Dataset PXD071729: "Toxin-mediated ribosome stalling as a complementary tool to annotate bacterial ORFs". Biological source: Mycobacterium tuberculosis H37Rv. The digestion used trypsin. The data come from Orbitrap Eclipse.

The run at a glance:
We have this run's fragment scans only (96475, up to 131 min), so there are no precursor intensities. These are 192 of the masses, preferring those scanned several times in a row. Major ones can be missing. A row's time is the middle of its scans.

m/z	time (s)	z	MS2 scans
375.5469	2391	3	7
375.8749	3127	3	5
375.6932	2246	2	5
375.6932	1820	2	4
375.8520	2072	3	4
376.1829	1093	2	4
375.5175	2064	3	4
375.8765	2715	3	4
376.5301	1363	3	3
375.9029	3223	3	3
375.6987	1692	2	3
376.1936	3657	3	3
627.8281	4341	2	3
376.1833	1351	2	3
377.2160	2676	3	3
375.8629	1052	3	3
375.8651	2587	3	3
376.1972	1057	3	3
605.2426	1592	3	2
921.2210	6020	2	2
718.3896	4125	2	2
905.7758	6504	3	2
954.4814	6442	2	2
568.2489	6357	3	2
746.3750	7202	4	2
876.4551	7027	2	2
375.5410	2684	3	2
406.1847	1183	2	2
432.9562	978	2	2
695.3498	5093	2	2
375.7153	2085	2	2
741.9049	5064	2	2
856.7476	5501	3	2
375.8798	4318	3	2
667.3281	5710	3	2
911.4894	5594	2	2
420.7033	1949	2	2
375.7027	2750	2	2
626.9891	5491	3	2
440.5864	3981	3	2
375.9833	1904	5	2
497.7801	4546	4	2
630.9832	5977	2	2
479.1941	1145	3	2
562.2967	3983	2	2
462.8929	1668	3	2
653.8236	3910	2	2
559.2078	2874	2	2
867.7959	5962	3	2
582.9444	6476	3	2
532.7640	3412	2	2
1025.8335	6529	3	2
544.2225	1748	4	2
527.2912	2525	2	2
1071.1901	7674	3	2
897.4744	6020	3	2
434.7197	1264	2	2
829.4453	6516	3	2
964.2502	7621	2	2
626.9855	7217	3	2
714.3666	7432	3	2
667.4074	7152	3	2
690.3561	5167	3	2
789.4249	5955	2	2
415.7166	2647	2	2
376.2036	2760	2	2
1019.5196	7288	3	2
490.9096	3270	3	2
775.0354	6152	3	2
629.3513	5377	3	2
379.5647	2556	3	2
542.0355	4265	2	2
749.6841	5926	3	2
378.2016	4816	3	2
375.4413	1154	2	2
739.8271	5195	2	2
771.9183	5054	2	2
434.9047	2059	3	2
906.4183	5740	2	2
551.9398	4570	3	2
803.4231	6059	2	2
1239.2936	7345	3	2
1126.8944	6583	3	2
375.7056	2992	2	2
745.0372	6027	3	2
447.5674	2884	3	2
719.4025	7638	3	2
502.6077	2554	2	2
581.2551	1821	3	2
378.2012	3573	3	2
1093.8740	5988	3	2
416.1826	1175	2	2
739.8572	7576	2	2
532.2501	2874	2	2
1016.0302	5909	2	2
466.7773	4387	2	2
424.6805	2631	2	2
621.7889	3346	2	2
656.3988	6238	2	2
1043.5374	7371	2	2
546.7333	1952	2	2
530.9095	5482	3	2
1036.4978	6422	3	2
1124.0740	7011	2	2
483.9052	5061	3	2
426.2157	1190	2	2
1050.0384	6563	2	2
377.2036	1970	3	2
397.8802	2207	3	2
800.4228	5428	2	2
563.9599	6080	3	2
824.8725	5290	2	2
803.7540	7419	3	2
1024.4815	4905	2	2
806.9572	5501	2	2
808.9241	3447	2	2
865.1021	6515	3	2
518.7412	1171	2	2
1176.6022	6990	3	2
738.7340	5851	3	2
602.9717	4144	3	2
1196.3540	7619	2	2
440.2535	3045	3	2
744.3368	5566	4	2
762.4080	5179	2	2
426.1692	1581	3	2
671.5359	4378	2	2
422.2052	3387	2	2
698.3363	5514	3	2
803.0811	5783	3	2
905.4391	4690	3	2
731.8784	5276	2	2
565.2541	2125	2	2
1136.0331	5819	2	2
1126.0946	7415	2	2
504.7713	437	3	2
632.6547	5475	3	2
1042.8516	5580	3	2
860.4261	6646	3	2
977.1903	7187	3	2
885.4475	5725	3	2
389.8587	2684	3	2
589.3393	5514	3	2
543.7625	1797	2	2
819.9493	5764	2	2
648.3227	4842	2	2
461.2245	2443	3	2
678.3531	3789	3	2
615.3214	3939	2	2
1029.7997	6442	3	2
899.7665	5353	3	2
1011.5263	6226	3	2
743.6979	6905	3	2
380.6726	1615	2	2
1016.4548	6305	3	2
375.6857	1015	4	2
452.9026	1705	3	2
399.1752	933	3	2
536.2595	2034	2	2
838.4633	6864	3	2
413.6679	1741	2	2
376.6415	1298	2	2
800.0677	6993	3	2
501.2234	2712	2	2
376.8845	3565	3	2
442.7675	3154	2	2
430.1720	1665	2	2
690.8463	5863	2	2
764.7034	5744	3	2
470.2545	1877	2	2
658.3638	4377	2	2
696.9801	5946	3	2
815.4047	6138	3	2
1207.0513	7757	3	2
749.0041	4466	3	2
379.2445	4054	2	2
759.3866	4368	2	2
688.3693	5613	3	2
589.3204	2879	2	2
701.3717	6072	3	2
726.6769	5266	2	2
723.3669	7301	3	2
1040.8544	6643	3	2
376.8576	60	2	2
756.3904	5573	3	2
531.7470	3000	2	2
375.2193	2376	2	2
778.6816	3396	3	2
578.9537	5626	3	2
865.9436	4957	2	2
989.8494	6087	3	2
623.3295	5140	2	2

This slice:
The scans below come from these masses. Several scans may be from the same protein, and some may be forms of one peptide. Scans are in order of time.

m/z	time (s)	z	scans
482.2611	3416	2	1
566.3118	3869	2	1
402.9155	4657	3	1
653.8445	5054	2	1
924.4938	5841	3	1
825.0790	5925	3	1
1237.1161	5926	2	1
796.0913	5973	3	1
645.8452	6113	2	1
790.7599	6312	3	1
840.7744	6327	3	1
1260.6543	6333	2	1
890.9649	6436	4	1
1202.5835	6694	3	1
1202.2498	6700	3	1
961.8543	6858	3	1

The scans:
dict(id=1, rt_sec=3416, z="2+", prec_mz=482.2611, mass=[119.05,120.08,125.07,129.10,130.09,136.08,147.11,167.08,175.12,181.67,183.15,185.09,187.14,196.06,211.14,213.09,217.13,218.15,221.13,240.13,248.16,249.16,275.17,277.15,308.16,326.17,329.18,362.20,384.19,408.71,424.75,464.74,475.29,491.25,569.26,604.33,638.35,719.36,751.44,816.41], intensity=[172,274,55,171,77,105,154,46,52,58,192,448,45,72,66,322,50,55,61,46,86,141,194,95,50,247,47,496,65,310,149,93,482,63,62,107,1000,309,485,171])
Leading candidate: DPLYLSGAK
Assignment confidence: very strong
Protein: Putative diacyglycerol O-acyltransferase Rv2285 (Rv2285, P9WKB5)
Assignments:
y1-H2O 129.10
y1-NH3 130.09
imm(Y) 136.08
y1 147.11
internal PL-CO 183.15
a2 185.09
internal PL 211.14
b2 213.09
y2 218.15
internal LY-CO 249.16
y3 275.17
internal LY 277.15
b3-H2O 308.16
b3 326.17
internal LSGA 329.18
y4 362.20
y8^2 424.75
y5 475.29
y6 638.35
y7 751.44
Apparently also in the isolation window: FPDLNETK (2+), giving y2 248.16, y4 491.25, y5 604.33, y6 719.36, y7 816.41

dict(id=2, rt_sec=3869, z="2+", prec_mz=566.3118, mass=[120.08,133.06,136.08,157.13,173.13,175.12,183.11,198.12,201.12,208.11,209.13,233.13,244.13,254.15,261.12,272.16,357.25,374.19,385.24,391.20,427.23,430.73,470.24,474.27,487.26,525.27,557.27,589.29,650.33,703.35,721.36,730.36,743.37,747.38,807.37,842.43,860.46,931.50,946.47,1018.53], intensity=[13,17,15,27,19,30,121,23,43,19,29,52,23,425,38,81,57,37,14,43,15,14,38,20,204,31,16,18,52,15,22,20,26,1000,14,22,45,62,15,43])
Leading candidate: LSALPYPGTGR
Assignment confidence: very strong
Protein: Putative diacyglycerol O-acyltransferase Rv2285 (Rv2285, P9WKB5)
Assignments:
imm(Y) 136.08
a2 173.13
y1 175.12
b2-H2O 183.11
b2 201.12
internal PY-CO 233.13
y5^2 244.13
b3-H2O 254.15
internal PY 261.12
b3 272.16
a4 357.25
y7^2 374.19
b4 385.24
y8^2 430.73
y5-NH3 470.24
y5 487.26
y6 650.33
y7-NH3 730.36
y7 747.38
y8 860.46
y9 931.50
y10 1018.53

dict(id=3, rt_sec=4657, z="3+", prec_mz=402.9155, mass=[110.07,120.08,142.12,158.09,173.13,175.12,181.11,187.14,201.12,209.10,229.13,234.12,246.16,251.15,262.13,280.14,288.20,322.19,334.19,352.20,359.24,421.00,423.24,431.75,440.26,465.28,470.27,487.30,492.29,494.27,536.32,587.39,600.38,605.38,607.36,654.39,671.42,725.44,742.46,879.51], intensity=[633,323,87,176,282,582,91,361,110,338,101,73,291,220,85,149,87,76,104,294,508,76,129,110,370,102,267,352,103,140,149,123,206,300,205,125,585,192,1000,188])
Leading candidate: ITLHAALQLAR
Assignment confidence: very strong
Protein: Probable acetyl-CoA acetyltransferase (fadA4, P9WG69)
Assignments:
imm(H) 110.07
y1-NH3 158.09
y1 175.12
internal HA-CO 181.11
a2 187.14
internal HA 209.10
y2-NH3 229.13
y2 246.16
internal LH 251.15
internal HAA 280.14
internal LHA 322.19
internal TLH-H2O 334.19
internal TLH 352.20
y3 359.24
internal TLHA 423.24
y8-NH3^2 431.75
y8^2 440.26
b4 465.28
y4-NH3 470.27
y4 487.30
b5 536.32
y5 600.38
b6 607.36
y6-NH3 654.39
y6 671.42
y7-NH3 725.44
y7 742.46
y8 879.51

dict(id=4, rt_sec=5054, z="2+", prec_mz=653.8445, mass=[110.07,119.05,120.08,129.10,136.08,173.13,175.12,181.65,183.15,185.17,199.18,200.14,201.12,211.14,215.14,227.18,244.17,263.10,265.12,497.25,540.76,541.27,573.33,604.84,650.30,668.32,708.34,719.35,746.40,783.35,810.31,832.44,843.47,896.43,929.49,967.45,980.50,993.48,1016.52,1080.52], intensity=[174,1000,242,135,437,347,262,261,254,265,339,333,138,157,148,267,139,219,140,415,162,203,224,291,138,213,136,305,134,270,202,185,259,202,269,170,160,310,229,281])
Leading candidate: LLSPLDQM(+15.99)FAR
Assignment confidence: very strong
Protein: Putative diacyglycerol O-acyltransferase Rv2285 (Rv2285, P9WKB5)
Assignments:
imm(F) 120.08
y1 175.12
a2 199.18
b2 227.18
y8^2 497.25
y9^2 540.76
y9^2 isotope 541.27
y5 668.32
y6 783.35
y7 896.43
y8-CH4SO 929.49
y8 993.48
y9-CH4SO 1016.52
y9 1080.52

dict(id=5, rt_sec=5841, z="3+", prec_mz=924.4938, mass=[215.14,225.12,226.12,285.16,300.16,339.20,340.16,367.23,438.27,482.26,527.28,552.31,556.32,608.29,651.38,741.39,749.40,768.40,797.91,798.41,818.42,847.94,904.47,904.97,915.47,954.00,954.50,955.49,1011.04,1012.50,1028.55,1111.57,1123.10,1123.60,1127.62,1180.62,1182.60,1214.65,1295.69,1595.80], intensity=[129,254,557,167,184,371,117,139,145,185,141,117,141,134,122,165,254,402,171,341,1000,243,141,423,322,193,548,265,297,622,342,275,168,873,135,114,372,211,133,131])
Leading candidate: ELGLNPQIVNVNGGAIAVGHPLGMSGTR
Assignment confidence: strong
Protein: Probable acetyl-CoA acetyltransferase (fadA4, P9WG69)
Assignments:
a2 215.14
b2-H2O 225.12
internal GLN 285.16
b3 300.16
internal PQI 339.20
internal NPQ 340.16
internal PQIV 438.27
b5 527.28
internal PQIVN 552.31
y6 608.29
internal PQIVNV 651.38
y17^2 797.91
y8 818.42
y19^2 904.47
y20^2 954.00
y9 955.49
y10 1012.50
y11 1111.57
y23^2 1123.10
y12 1182.60
y13 1295.69
Apparently also in the isolation window: FDETAASVLFPDNPVAR (2+), giving y7 768.40, y8 915.47, y9 1028.55, y10 1127.62, y11 1214.65

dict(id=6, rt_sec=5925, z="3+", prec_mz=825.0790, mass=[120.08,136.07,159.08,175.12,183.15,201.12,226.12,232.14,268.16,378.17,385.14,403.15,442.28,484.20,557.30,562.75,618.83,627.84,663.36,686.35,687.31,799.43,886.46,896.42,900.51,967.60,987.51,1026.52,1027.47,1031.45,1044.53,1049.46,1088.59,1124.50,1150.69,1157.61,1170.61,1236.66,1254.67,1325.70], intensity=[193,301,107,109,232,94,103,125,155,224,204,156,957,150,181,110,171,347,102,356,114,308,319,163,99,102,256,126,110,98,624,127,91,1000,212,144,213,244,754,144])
Leading candidate: DADTVNAASGFVAPLGTSIEDPVAR
Assignment confidence: very strong
Protein: Putative diacyglycerol O-acyltransferase Rv2285 (Rv2285, P9WKB5)
Assignments:
imm(F) 120.08
a2 159.08
y1 175.12
internal TV 201.12
internal VAP 268.16
b4-H2O 385.14
b4 403.15
y4 442.28
b5-H2O 484.20
y5 557.30
y12-H2O^2 618.83
y12^2 627.84
y13^2 663.36
y6 686.35
y7 799.43
y8 886.46
y9 987.51
y10-H2O 1026.52
y10 1044.53
b11 1049.46
y11 1157.61
y12-H2O 1236.66
y12 1254.67
y13 1325.70

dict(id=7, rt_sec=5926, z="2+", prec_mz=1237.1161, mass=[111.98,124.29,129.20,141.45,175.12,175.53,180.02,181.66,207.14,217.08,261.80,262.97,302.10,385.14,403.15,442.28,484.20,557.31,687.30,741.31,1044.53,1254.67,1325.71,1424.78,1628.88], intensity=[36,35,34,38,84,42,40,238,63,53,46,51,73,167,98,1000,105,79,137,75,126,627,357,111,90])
The same neutral mass as scan 6, at another charge and at about the same time. The peaks in common include that scan's b4, y1, y4, y5, y10, y12 and y13.
Leading candidate: DADTVNAASGFVAPLGTSIEDPVAR
Assignment confidence: strong
Protein: Putative diacyglycerol O-acyltransferase Rv2285 (Rv2285, P9WKB5)
Assignments:
y1 175.12
internal DT 217.08
b3 302.10
b4-H2O 385.14
b4 403.15
y4 442.28
b5-H2O 484.20
y5 557.31
b7 687.30
b8-NH3 741.31
y10 1044.53
y12 1254.67
y13 1325.71
y14 1424.78
y16 1628.88

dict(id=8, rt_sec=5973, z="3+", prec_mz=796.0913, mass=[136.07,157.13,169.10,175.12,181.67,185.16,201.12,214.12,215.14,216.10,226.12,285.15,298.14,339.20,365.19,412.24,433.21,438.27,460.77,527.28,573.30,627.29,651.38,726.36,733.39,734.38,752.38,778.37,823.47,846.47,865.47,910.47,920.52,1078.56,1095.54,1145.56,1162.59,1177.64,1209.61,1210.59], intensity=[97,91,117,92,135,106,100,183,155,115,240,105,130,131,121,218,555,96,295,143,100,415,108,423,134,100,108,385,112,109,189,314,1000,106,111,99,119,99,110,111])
Relative to scan 5, this peptide measures about 385.21 Da lighter. Recurring here: that scan's b5. Shifted by that mass: that scan's y8 to 433.21 (y4 here), y10 to 627.29 (y6 here), y11 to 726.36 (y7 here), y13 to 910.47 (y9 here).
Leading candidate: ELGLNPQIVNVNGGAIAVGHPLGM(+15.99)
Assignment confidence: strong
Protein: Probable acetyl-CoA acetyltransferase (fadA4, P9WG69)
Assignments:
a2 215.14
internal GLN 285.15
internal PQI 339.20
internal AVGH 365.19
y4 433.21
internal PQIV 438.27
b5 527.28
y6 627.29
internal PQIVNV 651.38
y7 726.36
y8-CH4SO 733.39
b7-H2O 734.38
b7 752.38
b8 865.47
y9 910.47
y12 1095.54
b11 1177.64
y13 1209.61

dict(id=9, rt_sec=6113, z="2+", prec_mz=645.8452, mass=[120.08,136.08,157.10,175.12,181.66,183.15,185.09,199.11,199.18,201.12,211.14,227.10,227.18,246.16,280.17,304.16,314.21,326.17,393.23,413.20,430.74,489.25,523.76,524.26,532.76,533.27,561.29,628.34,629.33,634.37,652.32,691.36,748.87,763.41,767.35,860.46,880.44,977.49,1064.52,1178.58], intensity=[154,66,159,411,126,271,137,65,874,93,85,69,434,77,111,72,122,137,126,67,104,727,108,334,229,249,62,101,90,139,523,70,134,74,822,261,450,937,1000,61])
Compared with scan 4, the neutral mass is about 16.00 Da lighter. The peaks in common include that scan's b2 and y1. Moved by the same mass, divided by the ion's charge: scan 4's y5 to 652.32, y6 to 767.35, y7 to 880.44, y8 to 977.49, y8^2 to 489.25.
Leading candidate: LLSPLDQMFAR
Assignment confidence: very strong
Protein: Putative diacyglycerol O-acyltransferase Rv2285 (Rv2285, P9WKB5)
Assignments:
imm(F) 120.08
internal SP-CO 157.10
y1 175.12
internal PL-CO 183.15
internal SP 185.09
a2 199.18
internal LS 201.12
internal PL 211.14
b2 227.18
y2 246.16
b3 314.21
internal PLD 326.17
y3 393.23
internal SPLD 413.20
y8^2 489.25
y9-H2O^2 523.76
y4 524.26
y9^2 532.76
y9^2 isotope 533.27
y5 652.32
y6 767.35
y7 880.44
y8 977.49
y9 1064.52

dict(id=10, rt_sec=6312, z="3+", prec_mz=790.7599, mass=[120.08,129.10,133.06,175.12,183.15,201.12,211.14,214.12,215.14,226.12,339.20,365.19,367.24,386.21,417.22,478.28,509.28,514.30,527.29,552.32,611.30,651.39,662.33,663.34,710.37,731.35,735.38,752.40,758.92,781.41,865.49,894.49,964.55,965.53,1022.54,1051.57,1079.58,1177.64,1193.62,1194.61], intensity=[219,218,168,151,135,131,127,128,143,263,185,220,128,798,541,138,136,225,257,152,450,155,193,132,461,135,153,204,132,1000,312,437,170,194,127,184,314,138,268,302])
Relative to scan 8, this peptide measures about 15.99 Da lighter. Recurring here: that scan's b5 and b8. Shifted by that mass: scan 8's y4 to 417.22, y6 to 611.30, y7 to 710.37, y9 to 894.49, y13 to 1193.62.
Leading candidate: ELGLNPQIVNVNGGAIAVGHPLGM
Assignment confidence: very strong
Protein: Probable acetyl-CoA acetyltransferase (fadA4, P9WG69)
Assignments:
internal PL-CO 183.15
internal PL 211.14
internal VN 214.12
a2 215.14
internal PQ 226.12
internal PQI 339.20
internal AVGH 365.19
y4 417.22
b5-H2O 509.28
b5 527.29
internal PQIVN 552.32
y6 611.30
internal PQIVNV 651.39
y7 710.37
b7-NH3 735.38
b7 752.40
y8 781.41
b8 865.49
y9 894.49
b9 964.55
y10 965.53
y12 1079.58
y13 1193.62
y13 isotope 1194.61

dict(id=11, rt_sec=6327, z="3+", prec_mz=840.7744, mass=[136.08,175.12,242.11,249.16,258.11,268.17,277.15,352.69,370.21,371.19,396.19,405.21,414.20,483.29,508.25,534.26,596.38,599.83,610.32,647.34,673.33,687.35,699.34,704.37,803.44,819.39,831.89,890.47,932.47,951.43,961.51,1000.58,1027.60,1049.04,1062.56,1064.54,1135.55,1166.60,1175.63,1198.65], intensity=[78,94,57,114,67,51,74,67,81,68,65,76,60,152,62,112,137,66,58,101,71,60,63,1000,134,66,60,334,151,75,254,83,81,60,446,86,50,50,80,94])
Leading candidate: YLQELGDLPTNTLTASVPVGFER
Assignment confidence: very strong
Protein: Putative diacyglycerol O-acyltransferase Rv2285 (Rv2285, P9WKB5)
Assignments:
imm(Y) 136.08
y1 175.12
a2 249.16
internal QE 258.11
b2 277.15
y6^2 352.69
internal LQE 371.19
b3 405.21
internal PTNT 414.20
y4 508.25
b4 534.26
b5 647.34
y7 803.44
b7 819.39
y8 890.47
b8 932.47
y9 961.51
y10 1062.56
y11 1175.63

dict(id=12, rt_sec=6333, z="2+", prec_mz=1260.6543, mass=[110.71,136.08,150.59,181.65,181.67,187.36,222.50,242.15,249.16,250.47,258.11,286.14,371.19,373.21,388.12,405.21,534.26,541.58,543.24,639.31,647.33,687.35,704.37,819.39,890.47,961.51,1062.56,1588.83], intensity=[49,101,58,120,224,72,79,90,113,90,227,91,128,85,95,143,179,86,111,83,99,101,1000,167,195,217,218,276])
Same neutral mass as scan 11, at another charge and at about the same time. Shared peaks include scan 11's b3, b4, b5, b7, y8, y9 and y10.
Leading candidate: YLQELGDLPTNTLTASVPVGFER
Assignment confidence: strong
Protein: Putative diacyglycerol O-acyltransferase Rv2285 (Rv2285, P9WKB5)
Assignments:
imm(Y) 136.08
internal LQ 242.15
a2 249.16
internal QE 258.11
internal LGD 286.14
internal LQE 371.19
b3 405.21
b4 534.26
b5 647.33
b6-NH3 687.35
b6 704.37
b7 819.39
y8 890.47
y9 961.51
y10 1062.56
y15 1588.83

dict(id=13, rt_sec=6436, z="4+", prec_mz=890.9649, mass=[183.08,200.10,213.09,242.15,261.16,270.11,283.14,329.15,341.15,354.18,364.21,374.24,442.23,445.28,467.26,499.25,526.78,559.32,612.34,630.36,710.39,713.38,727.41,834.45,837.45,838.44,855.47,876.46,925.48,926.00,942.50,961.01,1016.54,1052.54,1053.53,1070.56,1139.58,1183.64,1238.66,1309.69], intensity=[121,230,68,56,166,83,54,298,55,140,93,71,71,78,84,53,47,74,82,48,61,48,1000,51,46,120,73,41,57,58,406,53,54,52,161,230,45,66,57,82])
Leading candidate: AQELGLTW(+3.99)LAEIGAHGVVAGPDSTLQSQPANAINK
Assignment confidence: strong
Protein: Probable acetyl-CoA acetyltransferase (fadA4, P9WG69)
Assignments:
b2-NH3 183.08
b2 200.10
internal PD 213.09
internal LQ 242.15
y2 261.16
internal GPD 270.11
internal PAN 283.14
b3 329.15
internal AGPD 341.15
internal PANA 354.18
y7^2 364.21
y3 374.24
b4 442.23
y4 445.28
internal PANAI 467.26
b5 499.25
y10-H2O^2 526.78
y5 559.32
b6 612.34
y6 630.36
y7-NH3 710.39
b7 713.38
y7 727.41
y8-NH3 838.44
y8 855.47
y9 942.50
b19^2 961.01
b9 1016.54
y21^2 1052.54
y10-NH3 1053.53
y10 1070.56
y11 1183.64

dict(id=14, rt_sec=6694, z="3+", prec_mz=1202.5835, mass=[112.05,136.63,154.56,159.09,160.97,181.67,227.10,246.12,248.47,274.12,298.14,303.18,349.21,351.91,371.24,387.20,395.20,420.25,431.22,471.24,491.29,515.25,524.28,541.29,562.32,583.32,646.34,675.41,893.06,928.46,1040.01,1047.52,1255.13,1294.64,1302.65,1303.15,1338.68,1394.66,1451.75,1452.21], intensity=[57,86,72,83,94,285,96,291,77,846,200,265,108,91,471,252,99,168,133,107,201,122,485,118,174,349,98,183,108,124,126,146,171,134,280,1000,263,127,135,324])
Leading candidate: SWLTTDPEAPPGSGKPEPFGDDYDLASVLAAATTK picked at isotope +1
Assignment confidence: weak
Protein: Putative diacyglycerol O-acyltransferase Rv2285 (Rv2285, P9WKB5), if the peptide is right
Assignments:
imm(W) 159.09
a2 246.12
b2 274.12
internal PEA 298.14
y3 349.21
b3 387.20
y4 420.25
internal LTTD 431.22
y5 491.29
internal PPGSGK 524.28
y6 562.32
y7 675.41
y26^2 1302.65
y26^2 isotope 1303.15

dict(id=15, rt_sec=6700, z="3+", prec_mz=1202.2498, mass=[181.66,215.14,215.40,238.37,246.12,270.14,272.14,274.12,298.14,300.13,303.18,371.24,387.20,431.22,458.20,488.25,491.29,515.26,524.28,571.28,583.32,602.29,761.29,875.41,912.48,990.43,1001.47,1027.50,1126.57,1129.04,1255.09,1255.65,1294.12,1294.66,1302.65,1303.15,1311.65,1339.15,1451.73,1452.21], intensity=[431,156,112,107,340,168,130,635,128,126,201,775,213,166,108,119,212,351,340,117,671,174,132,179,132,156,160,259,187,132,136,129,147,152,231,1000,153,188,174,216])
Leading candidate: SWLTTDPEAPPGSGKPEPFGDDYDLASVLAAATTK
Assignment confidence: weak
Protein: Putative diacyglycerol O-acyltransferase Rv2285 (Rv2285, P9WKB5), if the peptide is right
Assignments:
a2 246.12
b2 274.12
internal PEA 298.14
b3 387.20
internal LTTD 431.22
b4 488.25
y5 491.29
internal PPGSGK 524.28
b5-H2O 571.28
b9 1001.47
y26-NH3^2 1294.12
y26^2 1302.65

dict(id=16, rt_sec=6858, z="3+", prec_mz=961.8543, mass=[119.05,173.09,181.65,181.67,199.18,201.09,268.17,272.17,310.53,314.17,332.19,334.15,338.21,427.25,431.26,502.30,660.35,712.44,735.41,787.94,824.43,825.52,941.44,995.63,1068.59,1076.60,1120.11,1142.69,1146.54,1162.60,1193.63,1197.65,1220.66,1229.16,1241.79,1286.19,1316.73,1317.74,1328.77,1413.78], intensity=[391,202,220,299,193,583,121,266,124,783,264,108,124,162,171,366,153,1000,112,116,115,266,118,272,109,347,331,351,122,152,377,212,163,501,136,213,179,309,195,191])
Leading candidate: AELLAM(+15.99)SPNALQHYSVFGLLPIAVGQK
Assignment confidence: very strong
Protein: Putative diacyglycerol O-acyltransferase Rv2285 (Rv2285, P9WKB5)
Assignments:
a2 173.09
b2 201.09
b3 314.17
y3 332.19
b4 427.25
y4 431.26
y5 502.30
y7 712.44
y8 825.52
y10 995.63
y20^2 1076.60
y21^2 1120.11
y11 1142.69
y22^2 1193.63
y23-NH3^2 1220.66
y23^2 1229.16
y12 1241.79
y13 1328.77

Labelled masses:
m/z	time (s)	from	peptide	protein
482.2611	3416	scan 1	DPLYLSGAK	Rv2285
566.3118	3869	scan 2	LSALPYPGTGR	Rv2285
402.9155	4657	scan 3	ITLHAALQLAR	fadA4
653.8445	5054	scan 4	LLSPLDQM(+15.99)FAR	Rv2285
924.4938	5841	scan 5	ELGLNPQIVNVNGGAIAVGHPLGMSGTR	fadA4
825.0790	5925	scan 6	DADTVNAASGFVAPLGTSIEDPVAR	Rv2285
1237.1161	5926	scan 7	DADTVNAASGFVAPLGTSIEDPVAR	Rv2285
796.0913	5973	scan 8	ELGLNPQIVNVNGGAIAVGHPLGM(+15.99)	fadA4
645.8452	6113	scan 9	LLSPLDQMFAR	Rv2285
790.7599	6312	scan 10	ELGLNPQIVNVNGGAIAVGHPLGM	fadA4
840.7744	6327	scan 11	YLQELGDLPTNTLTASVPVGFER	Rv2285
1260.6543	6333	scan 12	YLQELGDLPTNTLTASVPVGFER	Rv2285
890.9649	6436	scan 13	AQELGLTW(+3.99)LAEIGAHGVVAGPDSTLQSQPANAINK	fadA4
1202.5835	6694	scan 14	SWLTTDPEAPPGSGKPEPFGDDYDLASVLAAATTK picked at isotope +1 (uncertain)	Rv2285, if the peptide is right
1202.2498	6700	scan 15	SWLTTDPEAPPGSGKPEPFGDDYDLASVLAAATTK (uncertain)	Rv2285, if the peptide is right
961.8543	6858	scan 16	AELLAM(+15.99)SPNALQHYSVFGLLPIAVGQK	Rv2285

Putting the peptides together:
- Scans 1, 2, 4, 6, 7, 9, 11, 12 and 16: 6 peptides of Putative diacyglycerol O-acyltransferase Rv2285 (Rv2285, P9WKB5). These scans cover residues 3-13, 83-93, 267-314, 327-353 and 376-384 of its 445 residues. Scans 14 and 15 may belong here too.
- Scans 3, 5, 8, 10 and 13: 4 peptides of Probable acetyl-CoA acetyltransferase (fadA4, P9WG69). These scans cover residues 265-299 and 330-368 of its 393 residues.